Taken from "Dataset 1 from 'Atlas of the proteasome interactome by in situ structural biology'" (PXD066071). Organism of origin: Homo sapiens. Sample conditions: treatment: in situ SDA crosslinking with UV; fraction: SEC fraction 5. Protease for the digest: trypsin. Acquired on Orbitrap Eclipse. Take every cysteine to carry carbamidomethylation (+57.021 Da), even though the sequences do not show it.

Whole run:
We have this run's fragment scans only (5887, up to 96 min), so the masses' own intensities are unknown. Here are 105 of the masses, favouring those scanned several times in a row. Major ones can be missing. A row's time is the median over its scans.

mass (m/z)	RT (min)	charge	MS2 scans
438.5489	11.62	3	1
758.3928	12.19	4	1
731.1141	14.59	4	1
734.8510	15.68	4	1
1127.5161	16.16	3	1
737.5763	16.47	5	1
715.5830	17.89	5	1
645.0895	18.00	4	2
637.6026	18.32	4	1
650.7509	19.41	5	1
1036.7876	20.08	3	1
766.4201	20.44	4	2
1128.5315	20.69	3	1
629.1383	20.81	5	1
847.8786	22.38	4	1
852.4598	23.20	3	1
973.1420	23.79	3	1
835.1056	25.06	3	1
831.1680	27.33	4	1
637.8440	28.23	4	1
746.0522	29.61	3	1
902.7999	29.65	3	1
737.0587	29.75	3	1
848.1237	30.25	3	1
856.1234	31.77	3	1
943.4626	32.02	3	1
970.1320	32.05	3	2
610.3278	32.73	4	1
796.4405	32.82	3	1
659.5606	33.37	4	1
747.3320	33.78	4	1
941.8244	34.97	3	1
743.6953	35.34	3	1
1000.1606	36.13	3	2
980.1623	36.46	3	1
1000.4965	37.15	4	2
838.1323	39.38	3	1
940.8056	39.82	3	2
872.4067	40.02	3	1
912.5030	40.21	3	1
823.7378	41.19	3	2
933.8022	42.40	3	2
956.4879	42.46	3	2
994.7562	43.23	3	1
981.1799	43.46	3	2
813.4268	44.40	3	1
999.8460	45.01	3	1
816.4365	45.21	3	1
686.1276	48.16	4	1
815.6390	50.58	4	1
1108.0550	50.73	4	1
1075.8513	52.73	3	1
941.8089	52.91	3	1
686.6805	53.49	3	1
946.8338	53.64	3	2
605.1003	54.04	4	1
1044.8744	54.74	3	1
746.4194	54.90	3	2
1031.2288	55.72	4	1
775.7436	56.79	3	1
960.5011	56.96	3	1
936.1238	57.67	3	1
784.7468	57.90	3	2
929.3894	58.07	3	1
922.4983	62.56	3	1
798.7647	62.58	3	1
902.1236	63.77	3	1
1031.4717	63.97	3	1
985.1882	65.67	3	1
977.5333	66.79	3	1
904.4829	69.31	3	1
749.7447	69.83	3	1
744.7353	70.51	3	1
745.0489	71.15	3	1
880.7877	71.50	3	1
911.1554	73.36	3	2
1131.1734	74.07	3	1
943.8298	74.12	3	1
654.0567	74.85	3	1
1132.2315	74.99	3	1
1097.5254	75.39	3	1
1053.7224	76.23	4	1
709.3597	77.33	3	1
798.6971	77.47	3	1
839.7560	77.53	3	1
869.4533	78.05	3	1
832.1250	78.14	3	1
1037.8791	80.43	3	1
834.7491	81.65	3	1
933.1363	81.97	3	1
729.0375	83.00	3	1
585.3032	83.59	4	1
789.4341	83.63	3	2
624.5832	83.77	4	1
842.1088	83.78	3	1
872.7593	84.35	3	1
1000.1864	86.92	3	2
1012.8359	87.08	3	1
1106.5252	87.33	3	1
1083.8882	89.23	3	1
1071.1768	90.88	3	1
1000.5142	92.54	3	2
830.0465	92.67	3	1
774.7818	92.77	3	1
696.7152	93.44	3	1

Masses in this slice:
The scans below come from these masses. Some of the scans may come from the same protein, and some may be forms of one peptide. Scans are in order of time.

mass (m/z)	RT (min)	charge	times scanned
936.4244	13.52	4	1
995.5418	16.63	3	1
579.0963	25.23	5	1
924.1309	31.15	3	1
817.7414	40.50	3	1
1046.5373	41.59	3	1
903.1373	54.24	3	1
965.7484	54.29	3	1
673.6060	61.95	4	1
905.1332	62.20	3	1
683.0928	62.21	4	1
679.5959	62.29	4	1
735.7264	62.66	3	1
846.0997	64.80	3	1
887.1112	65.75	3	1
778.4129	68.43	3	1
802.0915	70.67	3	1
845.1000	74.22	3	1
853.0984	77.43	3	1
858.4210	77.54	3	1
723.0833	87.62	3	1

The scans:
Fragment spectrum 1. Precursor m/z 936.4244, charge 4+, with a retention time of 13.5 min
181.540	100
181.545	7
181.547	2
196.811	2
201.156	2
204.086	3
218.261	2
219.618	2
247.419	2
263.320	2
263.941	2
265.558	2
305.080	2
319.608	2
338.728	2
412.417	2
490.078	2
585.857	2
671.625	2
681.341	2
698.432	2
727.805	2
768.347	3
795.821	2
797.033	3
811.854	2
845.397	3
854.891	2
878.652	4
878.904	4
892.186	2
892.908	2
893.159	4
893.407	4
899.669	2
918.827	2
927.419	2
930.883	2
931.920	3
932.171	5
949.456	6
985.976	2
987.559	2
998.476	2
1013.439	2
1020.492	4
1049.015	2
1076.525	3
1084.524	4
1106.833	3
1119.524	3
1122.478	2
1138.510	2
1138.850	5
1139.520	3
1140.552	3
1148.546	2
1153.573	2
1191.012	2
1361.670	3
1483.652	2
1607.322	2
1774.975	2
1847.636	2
Suggested sequence: unassigned

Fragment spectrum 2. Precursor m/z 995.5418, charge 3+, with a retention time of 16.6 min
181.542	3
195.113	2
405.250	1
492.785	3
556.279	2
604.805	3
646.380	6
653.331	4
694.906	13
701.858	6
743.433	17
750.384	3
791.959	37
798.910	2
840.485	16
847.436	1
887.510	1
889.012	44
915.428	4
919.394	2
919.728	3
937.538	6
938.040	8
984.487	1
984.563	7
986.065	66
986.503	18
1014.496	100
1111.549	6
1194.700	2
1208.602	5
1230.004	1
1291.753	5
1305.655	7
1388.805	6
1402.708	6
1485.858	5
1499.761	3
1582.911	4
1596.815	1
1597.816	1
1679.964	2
Suggested sequence: RVNQSENSVPPPPPPPPPLPPPPPNPIR
Estimated confidence: 90%
From: Shootin-1 (SHTN1, A0MZ66)
Labelled peaks:
181.542	3	unknown
195.113	2	internal PP
405.250	1	internal PPPL
492.785	3	y9²⁺
556.279	2	b10²⁺
604.805	3	b11²⁺
646.380	6	y12²⁺
653.331	4	b12²⁺
694.906	13	y13²⁺
701.858	6	b13²⁺
743.433	17	y14²⁺
750.384	3	b14²⁺
791.959	37	y15²⁺
798.910	2	b15²⁺
840.485	16	y16²⁺
847.436	1	b16²⁺
887.510	1	y8
889.012	44	y17²⁺
915.428	4	b8
919.394	2	unknown
919.728	3	unknown
937.538	6	y18²⁺
938.040	8	y18²⁺+i
984.487	1	unknown
984.563	7	y9
986.065	66	y19²⁺
986.503	18	a9
1014.496	100	b9
1111.549	6	b10
1194.700	2	y11
1208.602	5	b11
1230.004	1	unknown
1291.753	5	y12
1305.655	7	b12
1388.805	6	y13
1402.708	6	b13
1485.858	5	y14
1499.761	3	b14
1582.911	4	y15
1596.815	1	b15
1597.816	1	b15+i
1679.964	2	y16

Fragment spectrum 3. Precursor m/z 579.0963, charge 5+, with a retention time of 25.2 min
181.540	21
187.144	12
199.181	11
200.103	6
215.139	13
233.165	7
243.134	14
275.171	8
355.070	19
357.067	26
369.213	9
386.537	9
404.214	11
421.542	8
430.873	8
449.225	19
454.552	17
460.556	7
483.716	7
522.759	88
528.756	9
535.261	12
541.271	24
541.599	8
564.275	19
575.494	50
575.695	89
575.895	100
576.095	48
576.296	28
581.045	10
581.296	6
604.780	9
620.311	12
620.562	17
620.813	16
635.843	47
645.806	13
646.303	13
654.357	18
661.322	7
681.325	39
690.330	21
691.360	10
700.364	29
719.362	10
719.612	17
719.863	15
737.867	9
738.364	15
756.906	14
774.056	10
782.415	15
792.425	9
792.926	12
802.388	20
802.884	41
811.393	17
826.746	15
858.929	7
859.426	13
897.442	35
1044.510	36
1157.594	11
Suggested sequence: QATISAPHMHAYALELLFDQLHEGAK
Estimated confidence: 99%
From: Protein-L-isoaspartate(D-aspartate) O-methyltransferase (PCMT1, P22061)
Labelled peaks:
181.540	21	unknown
187.144	12	internal TI-CO
199.181	11	unknown
200.103	6	b2
215.139	13	internal TI
233.165	7	unknown
243.134	14	internal LE
275.171	8	y3
355.070	19	unknown
357.067	26	unknown
369.213	9	internal ISAP
386.537	9	y10³⁺
404.214	11	y4
421.542	8	unknown
430.873	8	unknown
449.225	19	y8²⁺
454.552	17	unknown
460.556	7	b13³⁺
483.716	7	unknown
522.759	88	y9²⁺
528.756	9	b10-H2O²⁺
535.261	12	unknown
541.271	24	y5
541.599	8	unknown
564.275	19	b11-H2O²⁺
575.494	50	parent-H2O⁵⁺
575.695	89	parent-NH3⁵⁺
575.895	100	parent-NH3⁵⁺+i
576.095	48	parent-NH3⁵⁺+2i
576.296	28	parent-NH3⁵⁺+3i
581.045	10	unknown
581.296	6	unknown
604.780	9	unknown
620.311	12	unknown
620.562	17	unknown
620.813	16	unknown
635.843	47	y11²⁺
645.806	13	b12-H2O²⁺
646.303	13	b12-NH3²⁺
654.357	18	y6
661.322	7	unknown
681.325	39	b13-H2O²⁺
690.330	21	b13²⁺
691.360	10	y12-H2O²⁺
700.364	29	y12²⁺
719.362	10	unknown
719.612	17	unknown
719.863	15	unknown
737.867	9	b14-H2O²⁺
738.364	15	b14-NH3²⁺
756.906	14	y13²⁺
774.056	10	y20³⁺
782.415	15	y7
792.425	9	y14²⁺
792.926	12	y14²⁺+i
802.388	20	b15-H2O²⁺
802.884	41	b15-NH3²⁺
811.393	17	b15²⁺
826.746	15	y22³⁺
858.929	7	b16-H2O²⁺
859.426	13	b16-NH3²⁺
897.442	35	y8
1044.510	36	y9
1157.594	11	y10

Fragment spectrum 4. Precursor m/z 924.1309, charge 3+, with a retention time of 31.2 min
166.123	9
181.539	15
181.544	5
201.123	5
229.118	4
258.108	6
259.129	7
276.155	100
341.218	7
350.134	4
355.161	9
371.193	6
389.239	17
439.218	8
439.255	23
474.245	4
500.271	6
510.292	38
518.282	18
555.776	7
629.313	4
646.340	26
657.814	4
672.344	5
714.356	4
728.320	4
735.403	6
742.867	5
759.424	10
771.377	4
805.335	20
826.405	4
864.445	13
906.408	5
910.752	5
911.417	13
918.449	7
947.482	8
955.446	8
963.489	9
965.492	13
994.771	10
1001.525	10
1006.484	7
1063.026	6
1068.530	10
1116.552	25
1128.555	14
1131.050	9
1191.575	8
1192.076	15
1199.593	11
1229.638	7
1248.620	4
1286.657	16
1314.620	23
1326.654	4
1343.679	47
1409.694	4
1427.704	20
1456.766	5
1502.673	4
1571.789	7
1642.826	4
Suggested sequence: GVALADFNRDGKVDIVYGNWNGPHR
Estimated confidence: 60%
Alternative assignments: anything else, 40%
From: Cartilage acidic protein 1 (CRTAC1, Q9NQ79), if the peptide is right
Labelled peaks:
166.123	9	unknown
181.539	15	unknown
181.544	5	unknown
201.123	5	unknown
229.118	4	unknown
258.108	6	unknown
259.129	7	unknown
276.155	100	unknown
341.218	7	b4
350.134	4	unknown
355.161	9	unknown
371.193	6	unknown
389.239	17	unknown
439.218	8	unknown
439.255	23	unknown
474.245	4	unknown
500.271	6	unknown
510.292	38	unknown
518.282	18	unknown
555.776	7	unknown
629.313	4	unknown
646.340	26	unknown
657.814	4	unknown
672.344	5	b13²⁺
714.356	4	y12²⁺
728.320	4	unknown
735.403	6	unknown
742.867	5	unknown
759.424	10	unknown
771.377	4	b8-NH3
805.335	20	unknown
826.405	4	unknown
864.445	13	unknown
906.408	5	unknown
910.752	5	unknown
911.417	13	unknown
918.449	7	parent-NH3³⁺
947.482	8	unknown
955.446	8	unknown
963.489	9	unknown
965.492	13	unknown
994.771	10	unknown
1001.525	10	unknown
1006.484	7	unknown
1063.026	6	unknown
1068.530	10	unknown
1116.552	25	b11
1128.555	14	unknown
1131.050	9	unknown
1191.575	8	unknown
1192.076	15	unknown
1199.593	11	y10
1229.638	7	unknown
1248.620	4	unknown
1286.657	16	unknown
1314.620	23	unknown
1326.654	4	b13-NH3
1343.679	47	unknown
1409.694	4	y12-H2O
1427.704	20	y12
1456.766	5	unknown
1502.673	4	unknown
1571.789	7	b15
1642.826	4	unknown

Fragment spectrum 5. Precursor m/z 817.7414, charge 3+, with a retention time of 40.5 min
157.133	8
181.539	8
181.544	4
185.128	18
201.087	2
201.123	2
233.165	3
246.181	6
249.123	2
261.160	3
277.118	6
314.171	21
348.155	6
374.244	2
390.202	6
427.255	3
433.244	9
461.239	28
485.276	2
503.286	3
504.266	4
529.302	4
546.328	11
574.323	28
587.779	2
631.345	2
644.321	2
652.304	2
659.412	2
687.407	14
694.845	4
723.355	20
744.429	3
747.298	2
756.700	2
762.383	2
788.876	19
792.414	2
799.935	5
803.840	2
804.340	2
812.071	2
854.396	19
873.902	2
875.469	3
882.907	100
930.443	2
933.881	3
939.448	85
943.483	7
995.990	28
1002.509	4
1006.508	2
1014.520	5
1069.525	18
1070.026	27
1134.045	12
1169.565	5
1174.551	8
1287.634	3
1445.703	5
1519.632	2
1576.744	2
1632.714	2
Suggested sequence: LAEFIIGMMGTLCAPARDEEVK
Estimated confidence: 99%
From: T-complex protein 11-like protein 1 (TCP11L1, Q9NUJ3)
Labelled peaks:
157.133	8	a2
181.539	8	unknown
181.544	4	unknown
185.128	18	b2
201.087	2	internal AE
201.123	2	unknown
233.165	3	internal FI-CO
246.181	6	y2
249.123	2	internal EF-CO
261.160	3	internal FI
277.118	6	internal EF
314.171	21	b3
348.155	6	internal AEF
374.244	2	internal FII
390.202	6	internal EFI
427.255	3	unknown
433.244	9	a4
461.239	28	b4
485.276	2	unknown
503.286	3	internal EFII
504.266	4	y4
529.302	4	unknown
546.328	11	a5
574.323	28	b5
587.779	2	y10²⁺
631.345	2	unknown
644.321	2	y11²⁺
652.304	2	unknown
659.412	2	a6
687.407	14	b6
694.845	4	y12²⁺
723.355	20	y13²⁺
744.429	3	b7
747.298	2	unknown
756.700	2	unknown
762.383	2	unknown
788.876	19	y14²⁺
792.414	2	unknown
799.935	5	unknown
803.840	2	unknown
804.340	2	unknown
812.071	2	parent-NH3³⁺
854.396	19	y15²⁺
873.902	2	y16-H2O²⁺
875.469	3	b8
882.907	100	y16²⁺
930.443	2	y17-H2O²⁺
933.881	3	unknown
939.448	85	y17²⁺
943.483	7	y8
995.990	28	y18²⁺
1002.509	4	unknown
1006.508	2	b9
1014.520	5	y9
1069.525	18	y19²⁺
1070.026	27	y19²⁺+i
1134.045	12	y20²⁺
1169.565	5	y21²⁺
1174.551	8	y10
1287.634	3	y11
1445.703	5	y13
1519.632	2	unknown
1576.744	2	y14
1632.714	2	unknown

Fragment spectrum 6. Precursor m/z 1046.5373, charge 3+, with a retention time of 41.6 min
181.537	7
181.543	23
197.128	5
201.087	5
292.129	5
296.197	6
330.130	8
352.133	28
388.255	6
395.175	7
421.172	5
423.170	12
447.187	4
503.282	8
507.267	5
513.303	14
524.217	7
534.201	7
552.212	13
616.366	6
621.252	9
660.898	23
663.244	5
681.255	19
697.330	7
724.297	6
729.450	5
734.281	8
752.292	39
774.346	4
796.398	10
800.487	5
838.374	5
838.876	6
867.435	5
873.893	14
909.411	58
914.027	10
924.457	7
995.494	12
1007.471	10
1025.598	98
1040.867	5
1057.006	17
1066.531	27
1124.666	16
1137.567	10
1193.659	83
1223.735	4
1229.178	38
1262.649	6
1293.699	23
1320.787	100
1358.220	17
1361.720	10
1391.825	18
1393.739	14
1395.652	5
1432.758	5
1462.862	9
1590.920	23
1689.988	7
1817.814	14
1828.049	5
Suggested sequence: MGYAEEAPYDAIHVGAAAPVVPQALIDQLK
Estimated confidence: 99%
From: Protein-L-isoaspartate(D-aspartate) O-methyltransferase (PCMT1, P22061)
Labelled peaks:
181.537	7	unknown
181.543	23	unknown
197.128	5	internal PV
201.087	5	internal AE
292.129	5	internal GYA
296.197	6	internal PVV
330.130	8	internal AEE
352.133	28	b3
388.255	6	y3
395.175	7	a4
421.172	5	internal GYAE
423.170	12	b4
447.187	4	internal APYD
503.282	8	y4
507.267	5	unknown
513.303	14	y9²⁺
524.217	7	a5
534.201	7	b5-H2O
552.212	13	b5
616.366	6	y5
621.252	9	unknown
660.898	23	y12²⁺
663.244	5	b6-H2O
681.255	19	b6
697.330	7	internal PYDAIH
724.297	6	a7
729.450	5	y6
734.281	8	b7-H2O
752.292	39	b7
774.346	4	b14²⁺
796.398	10	unknown
800.487	5	y7
838.374	5	b16²⁺
838.876	6	b16²⁺+i
867.435	5	unknown
873.893	14	b17²⁺
909.411	58	b18²⁺
914.027	10	y18²⁺
924.457	7	unknown
995.494	12	unknown
1007.471	10	b20²⁺
1025.598	98	y9
1040.867	5	parent-NH3³⁺
1057.006	17	b21²⁺
1066.531	27	unknown
1124.666	16	y10
1137.567	10	unknown
1193.659	83	y23²⁺
1223.735	4	y11
1229.178	38	y24²⁺
1262.649	6	unknown
1293.699	23	y25²⁺
1320.787	100	y12
1358.220	17	y26²⁺
1361.720	10	unknown
1391.825	18	y13
1393.739	14	y27²⁺
1395.652	5	unknown
1432.758	5	unknown
1462.862	9	y14
1590.920	23	y16
1689.988	7	y17
1817.814	14	b18
1828.049	5	unknown

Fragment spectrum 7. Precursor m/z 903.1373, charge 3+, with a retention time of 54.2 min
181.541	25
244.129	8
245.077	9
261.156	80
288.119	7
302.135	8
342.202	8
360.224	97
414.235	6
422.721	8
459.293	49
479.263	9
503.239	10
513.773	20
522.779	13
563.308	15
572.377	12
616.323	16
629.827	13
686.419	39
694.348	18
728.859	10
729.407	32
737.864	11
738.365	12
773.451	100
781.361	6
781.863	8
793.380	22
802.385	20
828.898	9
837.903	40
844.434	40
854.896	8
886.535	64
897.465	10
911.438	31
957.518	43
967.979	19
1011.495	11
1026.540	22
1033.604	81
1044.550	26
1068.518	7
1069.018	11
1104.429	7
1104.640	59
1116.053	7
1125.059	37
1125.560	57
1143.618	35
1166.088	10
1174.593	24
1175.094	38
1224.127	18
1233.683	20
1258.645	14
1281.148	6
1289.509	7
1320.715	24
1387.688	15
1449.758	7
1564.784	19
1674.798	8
Suggested sequence: RM[Oxidation]AQLLDLSVDESEAFLSNLVVNK
Estimated confidence: 99%
From: 26S proteasome non-ATPase regulatory subunit 12 (PSMD12, O00232)
Labelled peaks:
181.541	25	unknown
244.129	8	y2-NH3
245.077	9	internal DE
261.156	80	y2
288.119	7	internal SEA
302.135	8	internal SVD
342.202	8	internal LLD
360.224	97	y3
414.235	6	internal SNLV
422.721	8	b7²⁺
459.293	49	y4
479.263	9	b8²⁺
503.239	10	b4
513.773	20	b9-H2O²⁺
522.779	13	b9²⁺
563.308	15	b10-H2O²⁺
572.377	12	y5
616.323	16	b5
629.827	13	b11²⁺
686.419	39	y6
694.348	18	b12²⁺
728.859	10	b13-H2O²⁺
729.407	32	b6
737.864	11	b13²⁺
738.365	12	b13²⁺+i
773.451	100	y7
781.361	6	unknown
781.863	8	unknown
793.380	22	b14-H2O²⁺
802.385	20	b14²⁺
828.898	9	b15-H2O²⁺
837.903	40	b15²⁺
844.434	40	b7
854.896	8	unknown
886.535	64	y8
897.465	10	parent-NH3³⁺
911.438	31	b16²⁺
957.518	43	b8
967.979	19	b17²⁺
1011.495	11	b18²⁺
1026.540	22	b9-H2O
1033.604	81	y9
1044.550	26	b9
1068.518	7	b19²⁺
1069.018	11	b19²⁺+i
1104.429	7	unknown
1104.640	59	y10
1116.053	7	b20-H2O²⁺
1125.059	37	b20²⁺
1125.560	57	b20²⁺+i
1143.618	35	b10
1166.088	10	b21-NH3²⁺
1174.593	24	b21²⁺
1175.094	38	b21²⁺+i
1224.127	18	b22²⁺
1233.683	20	y11
1258.645	14	b11
1281.148	6	b23²⁺
1289.509	7	unknown
1320.715	24	y12
1387.688	15	b12
1449.758	7	y13
1564.784	19	y14
1674.798	8	b15

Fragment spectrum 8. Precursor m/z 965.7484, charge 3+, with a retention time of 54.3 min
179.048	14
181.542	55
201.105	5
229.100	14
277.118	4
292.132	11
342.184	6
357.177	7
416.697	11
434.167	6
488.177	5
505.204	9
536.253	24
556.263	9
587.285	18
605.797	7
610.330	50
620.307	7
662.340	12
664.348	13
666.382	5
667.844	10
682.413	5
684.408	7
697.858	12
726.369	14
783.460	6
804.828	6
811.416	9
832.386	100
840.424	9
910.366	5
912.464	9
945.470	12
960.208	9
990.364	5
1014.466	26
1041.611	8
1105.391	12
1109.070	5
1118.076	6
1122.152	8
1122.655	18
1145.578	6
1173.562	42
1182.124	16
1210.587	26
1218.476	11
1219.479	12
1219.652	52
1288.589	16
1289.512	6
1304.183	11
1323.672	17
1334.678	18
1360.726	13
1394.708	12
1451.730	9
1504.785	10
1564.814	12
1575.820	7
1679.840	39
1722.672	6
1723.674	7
Suggested sequence: EFYQCDFDIAGNFDPMIPDAECLK
Estimated confidence: 90%
From: Histidine--tRNA ligase, cytoplasmic (HARS1, P12081)
Labelled peaks:
179.048	14	unknown
181.542	55	unknown
201.105	5	unknown
229.100	14	unknown
277.118	4	b2
292.132	11	unknown
342.184	6	internal PMI
357.177	7	internal DIAG
416.697	11	y7²⁺
434.167	6	internal GNFD
488.177	5	unknown
505.204	9	unknown
536.253	24	unknown
556.263	9	unknown
587.285	18	y10²⁺
605.797	7	unknown
610.330	50	unknown
620.307	7	y5
662.340	12	unknown
664.348	13	unknown
666.382	5	unknown
667.844	10	unknown
682.413	5	unknown
684.408	7	unknown
697.858	12	unknown
726.369	14	unknown
783.460	6	unknown
804.828	6	unknown
811.416	9	unknown
832.386	100	y7
840.424	9	unknown
910.366	5	unknown
912.464	9	unknown
945.470	12	y8
960.208	9	unknown
990.364	5	b7
1014.466	26	unknown
1041.611	8	unknown
1105.391	12	b8
1109.070	5	unknown
1118.076	6	unknown
1122.152	8	unknown
1122.655	18	unknown
1145.578	6	unknown
1173.562	42	y10
1182.124	16	unknown
1210.587	26	unknown
1218.476	11	b9
1219.479	12	b9+i
1219.652	52	unknown
1288.589	16	y11
1289.512	6	b10
1304.183	11	unknown
1323.672	17	unknown
1334.678	18	unknown
1360.726	13	unknown
1394.708	12	unknown
1451.730	9	unknown
1504.785	10	unknown
1564.814	12	unknown
1575.820	7	unknown
1679.840	39	unknown
1722.672	6	b14
1723.674	7	b14+i

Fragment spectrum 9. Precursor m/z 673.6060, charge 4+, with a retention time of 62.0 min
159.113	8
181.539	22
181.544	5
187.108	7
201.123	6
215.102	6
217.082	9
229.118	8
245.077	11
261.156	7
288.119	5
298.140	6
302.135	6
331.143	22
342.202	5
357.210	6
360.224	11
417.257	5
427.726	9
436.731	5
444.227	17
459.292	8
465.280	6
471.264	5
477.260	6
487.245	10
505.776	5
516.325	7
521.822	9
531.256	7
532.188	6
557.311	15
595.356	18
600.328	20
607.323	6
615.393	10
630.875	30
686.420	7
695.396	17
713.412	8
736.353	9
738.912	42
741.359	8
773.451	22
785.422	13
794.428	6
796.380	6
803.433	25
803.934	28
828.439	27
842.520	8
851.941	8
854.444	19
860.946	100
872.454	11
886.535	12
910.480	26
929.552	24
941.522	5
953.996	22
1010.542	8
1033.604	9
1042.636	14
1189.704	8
Suggested sequence: unassigned

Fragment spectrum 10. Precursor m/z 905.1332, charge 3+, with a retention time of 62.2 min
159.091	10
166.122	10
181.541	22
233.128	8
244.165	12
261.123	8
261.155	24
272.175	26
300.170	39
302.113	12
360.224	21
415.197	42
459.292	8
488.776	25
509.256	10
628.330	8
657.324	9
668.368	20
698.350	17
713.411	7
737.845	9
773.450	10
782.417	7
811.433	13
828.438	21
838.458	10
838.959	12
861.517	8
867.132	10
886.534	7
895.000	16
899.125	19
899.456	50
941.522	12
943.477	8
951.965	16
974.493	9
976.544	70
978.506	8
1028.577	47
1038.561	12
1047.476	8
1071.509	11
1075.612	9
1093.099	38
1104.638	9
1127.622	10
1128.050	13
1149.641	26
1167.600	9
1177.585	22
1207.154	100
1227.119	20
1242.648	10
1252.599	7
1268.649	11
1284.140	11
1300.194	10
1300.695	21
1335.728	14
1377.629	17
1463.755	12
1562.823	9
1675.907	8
Against scan 7, this peptide measures about 5.99 Da heavier. The peaks in common include scan 7's y2, y3, y4, y7, y8 and y10. Moved by the same mass, divided by the ion's charge: scan 7's b19²⁺ to 1071.509, b20²⁺ to 1128.050, b21²⁺ to 1177.585, b22²⁺ to 1227.119, b23²⁺ to 1284.140.
Suggested sequence: RMAQLLDLSVDESEAFLSNLVVNK plus a sodium ion in place of a proton (+21.982 Da), site not determined
Estimated confidence: 90%
From: 26S proteasome non-ATPase regulatory subunit 12 (PSMD12, O00232)
Labelled peaks:
159.091	10	unknown
166.122	10	unknown
181.541	22	unknown
233.128	8	unknown
244.165	12	unknown
261.123	8	unknown
261.155	24	y2
272.175	26	unknown
300.170	39	unknown
302.113	12	unknown
360.224	21	y3
415.197	42	unknown
459.292	8	y4
488.776	25	unknown
509.256	10	unknown
628.330	8	y11²⁺
657.324	9	unknown
668.368	20	unknown
698.350	17	unknown
713.411	7	b6
737.845	9	unknown
773.450	10	y7
782.417	7	unknown
811.433	13	unknown
828.438	21	b7
838.458	10	unknown
838.959	12	unknown
861.517	8	unknown
867.132	10	unknown
886.534	7	y8
895.000	16	unknown
899.125	19	parent-H2O³⁺
899.456	50	parent-NH3³⁺
941.522	12	b8
943.477	8	y17²⁺
951.965	16	unknown
974.493	9	unknown
976.544	70	unknown
978.506	8	unknown
1028.577	47	unknown
1038.561	12	unknown
1047.476	8	unknown
1071.509	11	b19²⁺
1075.612	9	unknown
1093.099	38	unknown
1104.638	9	y10
1127.622	10	b10
1128.050	13	b20²⁺
1149.641	26	unknown
1167.600	9	unknown
1177.585	22	b21²⁺
1207.154	100	unknown
1227.119	20	b22²⁺
1242.648	10	b11
1252.599	7	unknown
1268.649	11	unknown
1284.140	11	b23²⁺
1300.194	10	unknown
1300.695	21	unknown
1335.728	14	unknown
1377.629	17	unknown
1463.755	12	unknown
1562.823	9	unknown
1675.907	8	unknown

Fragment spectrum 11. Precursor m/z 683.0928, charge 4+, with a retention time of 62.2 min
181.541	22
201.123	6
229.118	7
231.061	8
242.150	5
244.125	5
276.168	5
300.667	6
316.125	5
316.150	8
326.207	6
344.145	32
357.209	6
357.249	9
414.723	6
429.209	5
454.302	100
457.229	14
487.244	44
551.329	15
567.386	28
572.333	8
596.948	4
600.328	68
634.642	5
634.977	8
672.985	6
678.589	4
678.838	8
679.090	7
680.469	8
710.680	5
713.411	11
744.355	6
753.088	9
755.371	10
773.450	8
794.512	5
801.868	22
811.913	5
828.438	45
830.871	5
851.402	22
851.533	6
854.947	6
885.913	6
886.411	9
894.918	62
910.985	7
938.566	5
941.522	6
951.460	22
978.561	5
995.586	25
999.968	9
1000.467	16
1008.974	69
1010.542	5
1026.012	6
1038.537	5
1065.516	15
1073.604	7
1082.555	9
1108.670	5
Suggested sequence: RMAQLLDLSVDESEAFLSNLVVNK with a calcium ion in place of two protons (+37.947 Da); the site is not settled
Estimated confidence: 40%
Alternative assignments: anything else, 60%
From: 26S proteasome non-ATPase regulatory subunit 12 (PSMD12, O00232), if the peptide is right
Labelled peaks:
181.541	22	unknown
201.123	6	internal LS
229.118	7	internal LD
231.061	8	unknown
242.150	5	internal QL
244.125	5	b4²⁺
276.168	5	unknown
300.667	6	b5²⁺
316.125	5	unknown
316.150	8	internal DLS
326.207	6	unknown
344.145	32	unknown
357.209	6	b6²⁺
357.249	9	unknown
414.723	6	b7²⁺
429.209	5	unknown
454.302	100	unknown
457.229	14	unknown
487.244	44	b4
551.329	15	unknown
567.386	28	unknown
572.333	8	a5
596.948	4	unknown
600.328	68	b5
634.642	5	unknown
634.977	8	unknown
672.985	6	unknown
678.589	4	parent-H2O⁴⁺
678.838	8	parent-NH3⁴⁺
679.090	7	parent-NH3⁴⁺+i
680.469	8	unknown
710.680	5	unknown
713.411	11	b6
744.355	6	y13²⁺
753.088	9	unknown
755.371	10	unknown
773.450	8	y7
794.512	5	unknown
801.868	22	y14²⁺
811.913	5	unknown
828.438	45	b7
830.871	5	unknown
851.402	22	y15²⁺
851.533	6	unknown
854.947	6	unknown
885.913	6	y16-H2O²⁺
886.411	9	y16-NH3²⁺
894.918	62	y16²⁺
910.985	7	unknown
938.566	5	unknown
941.522	6	b8
951.460	22	y17²⁺
978.561	5	unknown
995.586	25	unknown
999.968	9	y18-H2O²⁺
1000.467	16	y18-NH3²⁺
1008.974	69	y18²⁺
1010.542	5	b9-H2O
1026.012	6	unknown
1038.537	5	unknown
1065.516	15	y19²⁺
1073.604	7	unknown
1082.555	9	unknown
1108.670	5	unknown

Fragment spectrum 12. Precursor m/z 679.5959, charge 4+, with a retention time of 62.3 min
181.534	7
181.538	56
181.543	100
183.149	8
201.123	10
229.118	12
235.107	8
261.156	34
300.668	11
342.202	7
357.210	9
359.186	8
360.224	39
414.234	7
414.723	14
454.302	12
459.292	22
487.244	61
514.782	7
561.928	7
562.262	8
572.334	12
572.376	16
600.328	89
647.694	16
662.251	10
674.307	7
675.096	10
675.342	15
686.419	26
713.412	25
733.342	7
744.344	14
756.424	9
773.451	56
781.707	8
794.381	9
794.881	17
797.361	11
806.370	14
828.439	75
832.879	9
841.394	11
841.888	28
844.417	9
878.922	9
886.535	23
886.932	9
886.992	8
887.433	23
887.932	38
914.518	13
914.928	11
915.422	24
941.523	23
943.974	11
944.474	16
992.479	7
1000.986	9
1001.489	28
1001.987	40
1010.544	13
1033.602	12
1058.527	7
Compared with scan 10, the neutral mass is about 1.98 Da heavier. Shared peaks include scan 10's b6, b7, b8, y2, y3, y4, y7 and y8. Shifted by that mass, divided by the ion's charge: scan 10's y17²⁺ to 944.474.
Suggested sequence: RMAQLLDLSVDESEAFLSNLVVNK with an aluminium ion in place of three protons (+23.958 Da) (unlocalised)
Estimated confidence: 90%
From: 26S proteasome non-ATPase regulatory subunit 12 (PSMD12, O00232)
Labelled peaks:
181.534	7	unknown
181.538	56	unknown
181.543	100	unknown
183.149	8	unknown
201.123	10	internal LS
229.118	12	internal LD
235.107	8	unknown
261.156	34	y2
300.668	11	b5²⁺
342.202	7	internal LLD
357.210	9	b6²⁺
359.186	8	b3
360.224	39	y3
414.234	7	internal SNLV
414.723	14	b7²⁺
454.302	12	unknown
459.292	22	y4
487.244	61	b4
514.782	7	b9²⁺
561.928	7	unknown
562.262	8	unknown
572.334	12	a5
572.376	16	y5
600.328	89	b5
647.694	16	unknown
662.251	10	unknown
674.307	7	unknown
675.096	10	parent-H2O⁴⁺
675.342	15	parent-NH3⁴⁺
686.419	26	y6
713.412	25	b6
733.342	7	unknown
744.344	14	unknown
756.424	9	y7-NH3
773.451	56	y7
781.707	8	unknown
794.381	9	unknown
794.881	17	y14²⁺
797.361	11	b14-H2O²⁺
806.370	14	b14²⁺
828.439	75	b7
832.879	9	b15-H2O²⁺
841.394	11	unknown
841.888	28	b15²⁺
844.417	9	unknown
878.922	9	y16-H2O²⁺
886.535	23	y8
886.932	9	unknown
886.992	8	unknown
887.433	23	unknown
887.932	38	y16²⁺
914.518	13	unknown
914.928	11	unknown
915.422	24	b16²⁺
941.523	23	b8
943.974	11	unknown
944.474	16	y17²⁺
992.479	7	unknown
1000.986	9	unknown
1001.489	28	unknown
1001.987	40	y18²⁺
1010.544	13	b9-H2O
1033.602	12	y9
1058.527	7	y19²⁺

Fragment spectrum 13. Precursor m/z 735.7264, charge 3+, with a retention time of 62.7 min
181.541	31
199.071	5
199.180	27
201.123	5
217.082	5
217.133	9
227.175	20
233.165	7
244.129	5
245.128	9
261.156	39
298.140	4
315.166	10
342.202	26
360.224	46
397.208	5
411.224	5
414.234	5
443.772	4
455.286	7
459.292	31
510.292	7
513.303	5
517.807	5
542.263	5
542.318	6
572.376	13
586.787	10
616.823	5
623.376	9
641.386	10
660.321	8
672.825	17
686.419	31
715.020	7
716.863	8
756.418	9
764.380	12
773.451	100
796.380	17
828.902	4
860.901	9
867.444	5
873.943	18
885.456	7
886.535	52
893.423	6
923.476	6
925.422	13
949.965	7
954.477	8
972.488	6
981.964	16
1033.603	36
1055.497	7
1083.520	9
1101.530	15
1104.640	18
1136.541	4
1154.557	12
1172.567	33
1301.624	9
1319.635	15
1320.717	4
Against scan 7, this peptide measures about 502.23 Da lighter. Recurring here: that scan's y4, y5, y6, y7, y8, y9, y10 and y12. Moved by the same mass: that scan's b6 to 227.175 (b2 here), b7 to 342.202 (b3 here), b8 to 455.286 (b4 here), b9 to 542.318 (b5 here), b10 to 641.386 (b6 here).
Suggested sequence: LLDLSVDESEAFLSNLVVNK
Estimated confidence: 99%
From: 26S proteasome non-ATPase regulatory subunit 12 (PSMD12, O00232)
Labelled peaks:
181.541	31	unknown
199.071	5	internal ES-H2O
199.180	27	a2
201.123	5	internal LS
217.082	5	internal ES
217.133	9	unknown
227.175	20	b2
233.165	7	unknown
244.129	5	y2-NH3
245.128	9	unknown
261.156	39	y2
298.140	4	unknown
315.166	10	internal LSN
342.202	26	b3
360.224	46	y3
397.208	5	unknown
411.224	5	unknown
414.234	5	internal SNLV
443.772	4	y8²⁺
455.286	7	b4
459.292	31	y4
510.292	7	unknown
513.303	5	unknown
517.807	5	unknown
542.263	5	unknown
542.318	6	b5
572.376	13	y5
586.787	10	unknown
616.823	5	unknown
623.376	9	b6-H2O
641.386	10	b6
660.321	8	unknown
672.825	17	unknown
686.419	31	y6
715.020	7	unknown
716.863	8	y13-NH3²⁺
756.418	9	b7
764.380	12	unknown
773.451	100	y7
796.380	17	unknown
828.902	4	unknown
860.901	9	unknown
867.444	5	b8-H2O
873.943	18	unknown
885.456	7	b8
886.535	52	y8
893.423	6	unknown
923.476	6	y17-H2O²⁺
925.422	13	unknown
949.965	7	unknown
954.477	8	b9-H2O
972.488	6	b9
981.964	16	unknown
1033.603	36	y9
1055.497	7	unknown
1083.520	9	b10-H2O
1101.530	15	b10
1104.640	18	y10
1136.541	4	unknown
1154.557	12	b11-H2O
1172.567	33	b11
1301.624	9	b12-H2O
1319.635	15	b12
1320.717	4	y12

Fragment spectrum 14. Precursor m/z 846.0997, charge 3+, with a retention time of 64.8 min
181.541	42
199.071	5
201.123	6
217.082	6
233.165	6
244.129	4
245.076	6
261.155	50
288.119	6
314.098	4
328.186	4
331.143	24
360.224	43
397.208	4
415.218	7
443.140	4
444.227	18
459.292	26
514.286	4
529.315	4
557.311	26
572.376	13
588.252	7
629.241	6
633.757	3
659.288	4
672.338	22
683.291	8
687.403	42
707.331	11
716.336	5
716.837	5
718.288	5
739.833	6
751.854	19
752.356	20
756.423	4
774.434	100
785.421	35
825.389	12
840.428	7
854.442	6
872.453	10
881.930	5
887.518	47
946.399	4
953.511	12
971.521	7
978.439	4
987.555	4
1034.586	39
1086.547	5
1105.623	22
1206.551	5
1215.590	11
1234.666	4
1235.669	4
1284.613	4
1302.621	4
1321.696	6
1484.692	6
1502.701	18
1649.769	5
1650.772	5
Against scan 13, this peptide measures about 331.12 Da heavier. Shared peaks include scan 13's y2, y3, y4 and y5.
Suggested sequence: MAQLLDLSVDESEAFLSN[Deamidated]LVVNK
Estimated confidence: 99%
From: 26S proteasome non-ATPase regulatory subunit 12 (PSMD12, O00232)
Labelled peaks:
181.541	42	unknown
199.071	5	internal ES-H2O
201.123	6	internal LS
217.082	6	internal ES
233.165	6	unknown
244.129	4	y2-NH3
245.076	6	internal DE
261.155	50	y2
288.119	6	internal SEA
314.098	4	unknown
328.186	4	internal N[Deamidated]LV
331.143	24	b3
360.224	43	y3
397.208	4	unknown
415.218	7	internal DLSV
443.140	4	unknown
444.227	18	b4
459.292	26	y4
514.286	4	unknown
529.315	4	a5
557.311	26	b5
572.376	13	y5
588.252	7	unknown
629.241	6	unknown
633.757	3	unknown
659.288	4	unknown
672.338	22	b6
683.291	8	unknown
687.403	42	y6
707.331	11	unknown
716.336	5	unknown
716.837	5	unknown
718.288	5	unknown
739.833	6	unknown
751.854	19	unknown
752.356	20	unknown
756.423	4	y7-H2O
774.434	100	y7
785.421	35	b7
825.389	12	unknown
840.428	7	parent-NH3³⁺
854.442	6	b8-H2O
872.453	10	b8
881.930	5	unknown
887.518	47	y8
946.399	4	unknown
953.511	12	b9-H2O
971.521	7	b9
978.439	4	unknown
987.555	4	unknown
1034.586	39	y9
1086.547	5	b10
1105.623	22	y10
1206.551	5	unknown
1215.590	11	b11
1234.666	4	y11
1235.669	4	y11+i
1284.613	4	b12-H2O
1302.621	4	b12
1321.696	6	y12
1484.692	6	b14-H2O
1502.701	18	b14
1649.769	5	b15
1650.772	5	b15+i

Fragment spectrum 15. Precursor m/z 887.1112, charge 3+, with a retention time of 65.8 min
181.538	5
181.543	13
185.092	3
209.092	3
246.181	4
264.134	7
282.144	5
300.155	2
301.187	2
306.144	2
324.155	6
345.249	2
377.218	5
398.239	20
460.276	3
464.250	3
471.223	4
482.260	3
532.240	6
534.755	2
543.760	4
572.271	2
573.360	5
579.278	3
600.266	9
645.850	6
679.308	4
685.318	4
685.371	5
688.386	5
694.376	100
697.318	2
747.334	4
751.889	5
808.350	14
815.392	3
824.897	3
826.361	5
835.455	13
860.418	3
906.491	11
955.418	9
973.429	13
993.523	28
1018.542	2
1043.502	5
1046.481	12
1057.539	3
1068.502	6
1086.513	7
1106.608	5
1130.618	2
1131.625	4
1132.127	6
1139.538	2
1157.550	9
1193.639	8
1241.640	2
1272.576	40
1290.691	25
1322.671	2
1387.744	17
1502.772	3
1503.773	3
Suggested sequence: EPPPEFEFIADPPSISAFDLDVVK
Estimated confidence: 99%
From: Splicing factor 3A subunit 1 (SF3A1, Q15459)
Labelled peaks:
181.538	5	unknown
181.543	13	unknown
185.092	3	internal PS
209.092	3	b2-H2O
246.181	4	y2
264.134	7	internal PPS-H2O
282.144	5	internal PPS
300.155	2	internal IAD
301.187	2	unknown
306.144	2	b3-H2O
324.155	6	b3
345.249	2	y3
377.218	5	unknown
398.239	20	unknown
460.276	3	y4
464.250	3	unknown
471.223	4	internal PPEF
482.260	3	internal PPSIS
532.240	6	b5-H2O
534.755	2	unknown
543.760	4	unknown
572.271	2	unknown
573.360	5	y5
579.278	3	unknown
600.266	9	internal PPEFE
645.850	6	y12²⁺
679.308	4	b6-H2O
685.318	4	unknown
685.371	5	y13-H2O²⁺
688.386	5	y6
694.376	100	y13²⁺
697.318	2	b6
747.334	4	internal PPEFEF
751.889	5	y14²⁺
808.350	14	b7-H2O
815.392	3	unknown
824.897	3	unknown
826.361	5	b7
835.455	13	y7
860.418	3	unknown
906.491	11	y8
955.418	9	b8-H2O
973.429	13	b8
993.523	28	y9
1018.542	2	unknown
1043.502	5	unknown
1046.481	12	unknown
1057.539	3	unknown
1068.502	6	b9-H2O
1086.513	7	b9
1106.608	5	y10
1130.618	2	unknown
1131.625	4	unknown
1132.127	6	unknown
1139.538	2	b10-H2O
1157.550	9	b10
1193.639	8	y11
1241.640	2	unknown
1272.576	40	b11
1290.691	25	y12
1322.671	2	unknown
1387.744	17	y13
1502.772	3	y14
1503.773	3	y14+i

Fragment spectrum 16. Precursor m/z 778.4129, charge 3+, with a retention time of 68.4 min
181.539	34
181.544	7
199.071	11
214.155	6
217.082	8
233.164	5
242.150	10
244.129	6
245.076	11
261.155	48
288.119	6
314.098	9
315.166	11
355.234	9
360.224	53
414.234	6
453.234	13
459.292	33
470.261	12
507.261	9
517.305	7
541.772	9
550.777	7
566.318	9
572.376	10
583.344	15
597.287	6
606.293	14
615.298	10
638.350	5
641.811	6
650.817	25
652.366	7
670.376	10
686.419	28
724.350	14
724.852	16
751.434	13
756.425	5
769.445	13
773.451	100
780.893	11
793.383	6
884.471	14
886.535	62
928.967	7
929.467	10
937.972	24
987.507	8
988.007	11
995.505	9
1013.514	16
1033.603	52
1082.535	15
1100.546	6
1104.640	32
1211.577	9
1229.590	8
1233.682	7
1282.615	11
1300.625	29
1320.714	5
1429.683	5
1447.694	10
Compared with scan 13, the neutral mass is about 128.06 Da heavier. Recurring here: that scan's y4, y5, y6, y7, y8, y9, y10 and y12. Shifted by that mass: that scan's b2 to 355.234 (b3 here), b3 to 470.261 (b4 here), b4 to 583.344 (b5 here), b5 to 670.376 (b6 here), b6 to 769.445 (b7 here).
Suggested sequence: QLLDLSVDESEAFLSNLVVNK
Estimated confidence: 99%
From: 26S proteasome non-ATPase regulatory subunit 12 (PSMD12, O00232)
Labelled peaks:
181.539	34	unknown
181.544	7	unknown
199.071	11	internal ES-H2O
214.155	6	a2
217.082	8	internal ES
233.164	5	unknown
242.150	10	b2
244.129	6	y2-NH3
245.076	11	internal DE
261.155	48	y2
288.119	6	internal SEA
314.098	9	unknown
315.166	11	internal LSN
355.234	9	b3
360.224	53	y3
414.234	6	internal SNLV
453.234	13	b4-NH3
459.292	33	y4
470.261	12	b4
507.261	9	unknown
517.305	7	y9²⁺
541.772	9	unknown
550.777	7	unknown
566.318	9	b5-NH3
572.376	10	y5
583.344	15	b5
597.287	6	unknown
606.293	14	unknown
615.298	10	unknown
638.350	5	unknown
641.811	6	unknown
650.817	25	unknown
652.366	7	b6-H2O
670.376	10	b6
686.419	28	y6
724.350	14	unknown
724.852	16	unknown
751.434	13	b7-H2O
756.425	5	y7-NH3
769.445	13	b7
773.451	100	y7
780.893	11	unknown
793.383	6	unknown
884.471	14	b8
886.535	62	y8
928.967	7	unknown
929.467	10	unknown
937.972	24	unknown
987.507	8	unknown
988.007	11	unknown
995.505	9	b9-H2O
1013.514	16	b9
1033.603	52	y9
1082.535	15	b10-H2O
1100.546	6	b10
1104.640	32	y10
1211.577	9	b11-H2O
1229.590	8	b11
1233.682	7	y11
1282.615	11	b12-H2O
1300.625	29	b12
1320.714	5	y12
1429.683	5	b13-H2O
1447.694	10	b13

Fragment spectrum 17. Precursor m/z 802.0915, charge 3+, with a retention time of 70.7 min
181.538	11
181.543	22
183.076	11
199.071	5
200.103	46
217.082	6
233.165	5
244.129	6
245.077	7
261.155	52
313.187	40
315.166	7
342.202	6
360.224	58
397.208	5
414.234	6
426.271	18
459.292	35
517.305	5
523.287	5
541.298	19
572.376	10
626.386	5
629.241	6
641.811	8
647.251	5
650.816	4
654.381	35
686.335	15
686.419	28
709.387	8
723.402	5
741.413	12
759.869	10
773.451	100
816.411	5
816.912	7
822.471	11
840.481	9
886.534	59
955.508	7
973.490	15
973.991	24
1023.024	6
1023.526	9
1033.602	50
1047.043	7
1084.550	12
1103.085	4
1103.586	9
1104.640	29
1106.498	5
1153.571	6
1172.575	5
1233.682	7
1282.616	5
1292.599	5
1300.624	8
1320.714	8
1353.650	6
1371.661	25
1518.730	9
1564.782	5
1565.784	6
Against scan 16, the neutral mass is about 71.04 Da heavier. Shared peaks include scan 16's y6, y7, y8, y9, y9²⁺, y10, y11 and y12. Moved by the same mass: scan 16's b2 to 313.187 (b3 here), b3 to 426.271 (b4 here), b4 to 541.298 (b5 here), b5 to 654.381 (b6 here), b6 to 741.413 (b7 here).
Suggested sequence: AQLLDLSVDESEAFLSNLVVNK
Estimated confidence: 99%
From: 26S proteasome non-ATPase regulatory subunit 12 (PSMD12, O00232)
Labelled peaks:
181.538	11	unknown
181.543	22	unknown
183.076	11	b2-NH3
199.071	5	internal ES-H2O
200.103	46	b2
217.082	6	internal ES
233.165	5	unknown
244.129	6	y2-NH3
245.077	7	internal DE
261.155	52	y2
313.187	40	b3
315.166	7	internal LSN
342.202	6	internal LLD
360.224	58	y3
397.208	5	unknown
414.234	6	internal SNLV
426.271	18	b4
459.292	35	y4
517.305	5	y9²⁺
523.287	5	b5-H2O
541.298	19	b5
572.376	10	y5
626.386	5	a6
629.241	6	unknown
641.811	8	unknown
647.251	5	unknown
650.816	4	unknown
654.381	35	b6
686.335	15	unknown
686.419	28	y6
709.387	8	unknown
723.402	5	b7-H2O
741.413	12	b7
759.869	10	unknown
773.451	100	y7
816.411	5	unknown
816.912	7	unknown
822.471	11	b8-H2O
840.481	9	b8
886.534	59	y8
955.508	7	b9
973.490	15	unknown
973.991	24	unknown
1023.024	6	unknown
1023.526	9	unknown
1033.602	50	y9
1047.043	7	unknown
1084.550	12	b10
1103.085	4	y20²⁺
1103.586	9	y20²⁺+i
1104.640	29	y10
1106.498	5	unknown
1153.571	6	b11-H2O
1172.575	5	unknown
1233.682	7	y11
1282.616	5	b12-H2O
1292.599	5	unknown
1300.624	8	b12
1320.714	8	y12
1353.650	6	b13-H2O
1371.661	25	b13
1518.730	9	b14
1564.782	5	y14
1565.784	6	y14+i

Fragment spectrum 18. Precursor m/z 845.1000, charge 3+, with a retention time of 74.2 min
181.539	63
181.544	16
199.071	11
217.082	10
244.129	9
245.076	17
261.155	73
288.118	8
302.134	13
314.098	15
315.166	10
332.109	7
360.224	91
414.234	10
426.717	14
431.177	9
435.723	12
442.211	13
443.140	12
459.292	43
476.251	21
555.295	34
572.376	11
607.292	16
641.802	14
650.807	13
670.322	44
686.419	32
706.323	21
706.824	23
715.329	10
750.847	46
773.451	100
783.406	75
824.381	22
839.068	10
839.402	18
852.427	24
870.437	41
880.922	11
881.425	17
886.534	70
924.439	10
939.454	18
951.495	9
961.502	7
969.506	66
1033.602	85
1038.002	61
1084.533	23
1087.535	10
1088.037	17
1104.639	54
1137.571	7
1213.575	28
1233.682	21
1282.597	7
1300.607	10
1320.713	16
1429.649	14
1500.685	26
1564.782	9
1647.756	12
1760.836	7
Suggested sequence: M[Oxidation]AQLLD[Dehydrated]LSVDESEAFLSNLVVNK
Estimated confidence: 35%
Alternative assignments: anything else, 65%
From: 26S proteasome non-ATPase regulatory subunit 12 (PSMD12, O00232), if the peptide is right
Labelled peaks:
181.539	63	unknown
181.544	16	unknown
199.071	11	internal ES-H2O
217.082	10	internal ES
244.129	9	y2-NH3
245.076	17	internal DE
261.155	73	y2
288.118	8	internal SEA
302.134	13	internal SVD
314.098	15	internal DES-H2O
315.166	10	internal LSN
332.109	7	internal DES
360.224	91	y3
414.234	10	internal SNLV
426.717	14	unknown
431.177	9	internal SVDE
435.723	12	unknown
442.211	13	b4-H2O
443.140	12	unknown
459.292	43	y4
476.251	21	unknown
555.295	34	b5-H2O
572.376	11	y5
607.292	16	unknown
641.802	14	unknown
650.807	13	unknown
670.322	44	b6
686.419	32	y6
706.323	21	unknown
706.824	23	unknown
715.329	10	unknown
750.847	46	unknown
773.451	100	y7
783.406	75	b7
824.381	22	unknown
839.068	10	unknown
839.402	18	unknown
852.427	24	b8-H2O
870.437	41	b8
880.922	11	unknown
881.425	17	unknown
886.534	70	y8
924.439	10	unknown
939.454	18	unknown
951.495	9	b9-H2O
961.502	7	unknown
969.506	66	b9
1033.602	85	y9
1038.002	61	unknown
1084.533	23	b10
1087.535	10	unknown
1088.037	17	unknown
1104.639	54	y10
1137.571	7	unknown
1213.575	28	b11
1233.682	21	y11
1282.597	7	b12-H2O
1300.607	10	b12
1320.713	16	y12
1429.649	14	b13
1500.685	26	b14
1564.782	9	y14
1647.756	12	b15
1760.836	7	b16

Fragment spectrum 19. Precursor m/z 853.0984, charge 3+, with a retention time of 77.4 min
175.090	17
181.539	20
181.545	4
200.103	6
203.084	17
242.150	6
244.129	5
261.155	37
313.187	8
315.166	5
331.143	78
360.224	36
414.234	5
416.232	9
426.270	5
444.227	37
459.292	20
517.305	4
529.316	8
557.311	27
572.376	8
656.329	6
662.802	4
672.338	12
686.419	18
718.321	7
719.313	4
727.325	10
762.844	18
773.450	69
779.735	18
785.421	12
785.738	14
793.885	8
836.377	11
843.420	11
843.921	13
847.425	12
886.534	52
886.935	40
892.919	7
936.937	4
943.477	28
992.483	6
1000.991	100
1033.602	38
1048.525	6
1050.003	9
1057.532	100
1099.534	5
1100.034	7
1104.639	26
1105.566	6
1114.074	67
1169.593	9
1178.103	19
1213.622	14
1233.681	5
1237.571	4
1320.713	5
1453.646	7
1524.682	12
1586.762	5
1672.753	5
Against scan 10, this peptide measures about 156.10 Da lighter. Recurring here: scan 10's y2, y3, y4, y7, y8, y10 and y17²⁺. Moved by the same mass: that scan's b6 to 557.311 (b5 here), b7 to 672.338 (b6 here), b8 to 785.421 (b7 here).
Suggested sequence: MAQLLDLSVDESEAFLSNLVVNK plus a sodium ion in place of a proton (+21.982 Da), site not determined
Estimated confidence: 90%
From: 26S proteasome non-ATPase regulatory subunit 12 (PSMD12, O00232)
Labelled peaks:
175.090	17	a2
181.539	20	unknown
181.545	4	unknown
200.103	6	internal AQ
203.084	17	b2
242.150	6	internal QL
244.129	5	y2-NH3
261.155	37	y2
313.187	8	internal AQL
315.166	5	internal LSN
331.143	78	b3
360.224	36	y3
414.234	5	internal SNLV
416.232	9	a4
426.270	5	internal AQLL
444.227	37	b4
459.292	20	y4
517.305	4	y9²⁺
529.316	8	a5
557.311	27	b5
572.376	8	y5
656.329	6	unknown
662.802	4	unknown
672.338	12	b6
686.419	18	y6
718.321	7	unknown
719.313	4	unknown
727.325	10	unknown
762.844	18	unknown
773.450	69	y7
779.735	18	unknown
785.421	12	b7
785.738	14	y21³⁺
793.885	8	y14²⁺
836.377	11	unknown
843.420	11	y15²⁺
843.921	13	y15²⁺+i
847.425	12	parent-NH3³⁺
886.534	52	y8
886.935	40	y16²⁺
892.919	7	unknown
936.937	4	unknown
943.477	28	y17²⁺
992.483	6	y18-NH3²⁺
1000.991	100	y18²⁺
1033.602	38	y9
1048.525	6	y19-H2O²⁺
1050.003	9	unknown
1057.532	100	y19²⁺
1099.534	5	unknown
1100.034	7	unknown
1104.639	26	y10
1105.566	6	y20-NH3²⁺
1114.074	67	y20²⁺
1169.593	9	y21-NH3²⁺
1178.103	19	y21²⁺
1213.622	14	y22²⁺
1233.681	5	y11
1237.571	4	b11
1320.713	5	y12
1453.646	7	b13
1524.682	12	b14
1586.762	5	y14
1672.753	5	unknown

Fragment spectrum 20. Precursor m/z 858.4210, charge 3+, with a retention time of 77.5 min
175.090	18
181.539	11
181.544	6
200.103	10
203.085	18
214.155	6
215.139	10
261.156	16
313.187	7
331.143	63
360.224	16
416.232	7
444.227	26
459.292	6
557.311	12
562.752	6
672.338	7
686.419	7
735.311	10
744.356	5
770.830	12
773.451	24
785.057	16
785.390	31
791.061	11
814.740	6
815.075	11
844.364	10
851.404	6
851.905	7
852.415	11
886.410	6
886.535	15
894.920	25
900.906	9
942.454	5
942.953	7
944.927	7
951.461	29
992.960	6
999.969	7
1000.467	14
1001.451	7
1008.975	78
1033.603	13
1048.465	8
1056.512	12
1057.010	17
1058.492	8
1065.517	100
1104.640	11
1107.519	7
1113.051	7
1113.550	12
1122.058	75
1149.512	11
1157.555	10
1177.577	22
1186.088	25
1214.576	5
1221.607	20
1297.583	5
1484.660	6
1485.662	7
Relative to scan 19, this peptide measures about 15.97 Da heavier. Shared peaks include that scan's y2, y3, y4, y6, y7, y8, y9 and y10. Shifted by that mass, divided by the ion's charge: that scan's y15²⁺ to 851.404, y16²⁺ to 894.920, y17²⁺ to 951.461, y18²⁺ to 1008.975, y19²⁺ to 1065.517.
Suggested sequence: MAQLLDLSVDESEAFLSNLVVNK with a calcium ion in place of two protons (+37.947 Da) (unlocalised)
Estimated confidence: 90%
From: 26S proteasome non-ATPase regulatory subunit 12 (PSMD12, O00232)
Labelled peaks:
175.090	18	a2
181.539	11	unknown
181.544	6	unknown
200.103	10	internal AQ
203.085	18	b2
214.155	6	unknown
215.139	10	unknown
261.156	16	y2
313.187	7	internal AQL
331.143	63	b3
360.224	16	y3
416.232	7	a4
444.227	26	b4
459.292	6	y4
557.311	12	b5
562.752	6	unknown
672.338	7	b6
686.419	7	y6
735.311	10	unknown
744.356	5	unknown
770.830	12	unknown
773.451	24	y7
785.057	16	unknown
785.390	31	unknown
791.061	11	y21³⁺
814.740	6	y22³⁺
815.075	11	y22³⁺+i
844.364	10	unknown
851.404	6	y15²⁺
851.905	7	y15²⁺+i
852.415	11	parent-H2O³⁺
886.410	6	y16-NH3²⁺
886.535	15	y8
894.920	25	y16²⁺
900.906	9	unknown
942.454	5	y17-H2O²⁺
942.953	7	y17-NH3²⁺
944.927	7	unknown
951.461	29	y17²⁺
992.960	6	unknown
999.969	7	y18-H2O²⁺
1000.467	14	y18-NH3²⁺
1001.451	7	unknown
1008.975	78	y18²⁺
1033.603	13	y9
1048.465	8	unknown
1056.512	12	y19-H2O²⁺
1057.010	17	y19-NH3²⁺
1058.492	8	unknown
1065.517	100	y19²⁺
1104.640	11	y10
1107.519	7	unknown
1113.051	7	y20-H2O²⁺
1113.550	12	y20-NH3²⁺
1122.058	75	y20²⁺
1149.512	11	unknown
1157.555	10	unknown
1177.577	22	y21-NH3²⁺
1186.088	25	y21²⁺
1214.576	5	unknown
1221.607	20	y22²⁺
1297.583	5	unknown
1484.660	6	unknown
1485.662	7	unknown

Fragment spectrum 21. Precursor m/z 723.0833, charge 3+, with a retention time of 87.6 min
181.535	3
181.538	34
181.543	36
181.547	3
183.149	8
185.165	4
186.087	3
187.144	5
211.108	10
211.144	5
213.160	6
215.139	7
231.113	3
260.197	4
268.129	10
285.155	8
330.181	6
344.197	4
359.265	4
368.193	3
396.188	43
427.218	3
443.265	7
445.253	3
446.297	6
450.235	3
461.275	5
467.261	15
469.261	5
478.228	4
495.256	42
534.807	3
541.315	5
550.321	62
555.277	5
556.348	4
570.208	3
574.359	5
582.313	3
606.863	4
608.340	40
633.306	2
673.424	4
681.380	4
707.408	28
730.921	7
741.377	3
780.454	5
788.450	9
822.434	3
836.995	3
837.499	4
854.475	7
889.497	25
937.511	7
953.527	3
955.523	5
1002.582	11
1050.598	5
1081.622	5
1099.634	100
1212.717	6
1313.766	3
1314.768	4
Suggested sequence: LN[Ammonia-loss]GQVLVFTLPLTDQVSVIK
Estimated confidence: 50%
Alternative assignments: LNGQ[Ammonia-loss]VLVFTLPLTDQVSVIK, 20%; anything else, 30%
The doubt is over which residue is modified.
From: Splicing factor 3A subunit 1 (SF3A1, Q15459), if the peptide is right
Labelled peaks (first sequence):
181.535	3	unknown
181.538	34	unknown
181.543	36	unknown
181.547	3	unknown
183.149	8	internal LP-CO
185.165	4	internal VL-CO
186.087	3	internal GQ
187.144	5	unknown
211.108	10	b2
211.144	5	internal LP
213.160	6	internal VL
215.139	7	y4-NH3²⁺
231.113	3	unknown
260.197	4	y2
268.129	10	b3
285.155	8	internal GQV
330.181	6	unknown
344.197	4	unknown
359.265	4	y3
368.193	3	a4
396.188	43	b4
427.218	3	internal PLTD
443.265	7	unknown
445.253	3	y8²⁺
446.297	6	y4
450.235	3	unknown
461.275	5	internal LVFT
467.261	15	a5
469.261	5	unknown
478.228	4	b5-NH3
495.256	42	b5
534.807	3	unknown
541.315	5	y10-H2O²⁺
550.321	62	y10²⁺
555.277	5	internal PLTDQ
556.348	4	unknown
570.208	3	unknown
574.359	5	unknown
582.313	3	unknown
606.863	4	y11²⁺
608.340	40	b6
633.306	2	unknown
673.424	4	y6
681.380	4	unknown
707.408	28	b7
730.921	7	y13²⁺
741.377	3	unknown
780.454	5	y14²⁺
788.450	9	y7
822.434	3	unknown
836.995	3	y15²⁺
837.499	4	y15²⁺+i
854.475	7	b8
889.497	25	y8
937.511	7	b9-H2O
953.527	3	unknown
955.523	5	b9
1002.582	11	y9
1050.598	5	b10-H2O
1081.622	5	y10-H2O
1099.634	100	y10
1212.717	6	y11
1313.766	3	y12
1314.768	4	y12+i

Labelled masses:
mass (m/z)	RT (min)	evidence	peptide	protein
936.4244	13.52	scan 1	no label	-
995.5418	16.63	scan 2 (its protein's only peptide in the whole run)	RVNQSENSVPPPPPPPPPLPPPPPNPIR	SHTN1 (rests on one peptide)
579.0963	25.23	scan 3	QATISAPHMHAYALELLFDQLHEGAK	PCMT1
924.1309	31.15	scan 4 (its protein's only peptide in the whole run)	GVALADFNRDGKVDIVYGNWNGPHR (uncertain)	CRTAC1, if the peptide is right (rests on one peptide)
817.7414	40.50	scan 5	LAEFIIGMMGTLCAPARDEEVK	TCP11L1
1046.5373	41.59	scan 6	MGYAEEAPYDAIHVGAAAPVVPQALIDQLK	PCMT1
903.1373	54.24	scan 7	RM[Oxidation]AQLLDLSVDESEAFLSNLVVNK	PSMD12
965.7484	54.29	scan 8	EFYQCDFDIAGNFDPMIPDAECLK	HARS1
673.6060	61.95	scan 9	no label	-
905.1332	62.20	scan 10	RMAQLLDLSVDESEAFLSNLVVNK plus a sodium ion in place of a proton (+21.982 Da), site not determined	PSMD12
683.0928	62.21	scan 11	RMAQLLDLSVDESEAFLSNLVVNK and a calcium ion in place of two protons (+37.947 Da), position not fixed by the fragments (only a guess)	PSMD12, if the peptide is right
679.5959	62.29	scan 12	RMAQLLDLSVDESEAFLSNLVVNK + an aluminium ion in place of three protons (+23.958 Da) (site open)	PSMD12
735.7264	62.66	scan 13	LLDLSVDESEAFLSNLVVNK	PSMD12
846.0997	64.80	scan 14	MAQLLDLSVDESEAFLSN[Deamidated]LVVNK	PSMD12
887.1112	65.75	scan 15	EPPPEFEFIADPPSISAFDLDVVK	SF3A1
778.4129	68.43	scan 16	QLLDLSVDESEAFLSNLVVNK	PSMD12
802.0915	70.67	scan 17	AQLLDLSVDESEAFLSNLVVNK	PSMD12
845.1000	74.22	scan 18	M[Oxidation]AQLLD[Dehydrated]LSVDESEAFLSNLVVNK (only a guess)	PSMD12, if the peptide is right
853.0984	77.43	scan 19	MAQLLDLSVDESEAFLSNLVVNK + a sodium ion in place of a proton (+21.982 Da) (site open)	PSMD12
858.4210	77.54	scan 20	MAQLLDLSVDESEAFLSNLVVNK with a calcium ion in place of two protons (+37.947 Da) (unlocalised)	PSMD12
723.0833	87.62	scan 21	LN[Ammonia-loss]GQVLVFTLPLTDQVSVIK (uncertain)	SF3A1, if the peptide is right

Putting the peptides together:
- Scans 3 and 6: 2 peptides of Protein-L-isoaspartate(D-aspartate) O-methyltransferase (PCMT1, P22061). These scans cover residues 56-81 and 145-174 of its 227 residues.
- Scans 7, 10, 12, 13, 14, 16, 17, 19 and 20: 5 peptides of 26S proteasome non-ATPase regulatory subunit 12 (PSMD12, O00232). These scans cover residues 377-400 of its 456 residues. Scans 11 and 18 may belong here too.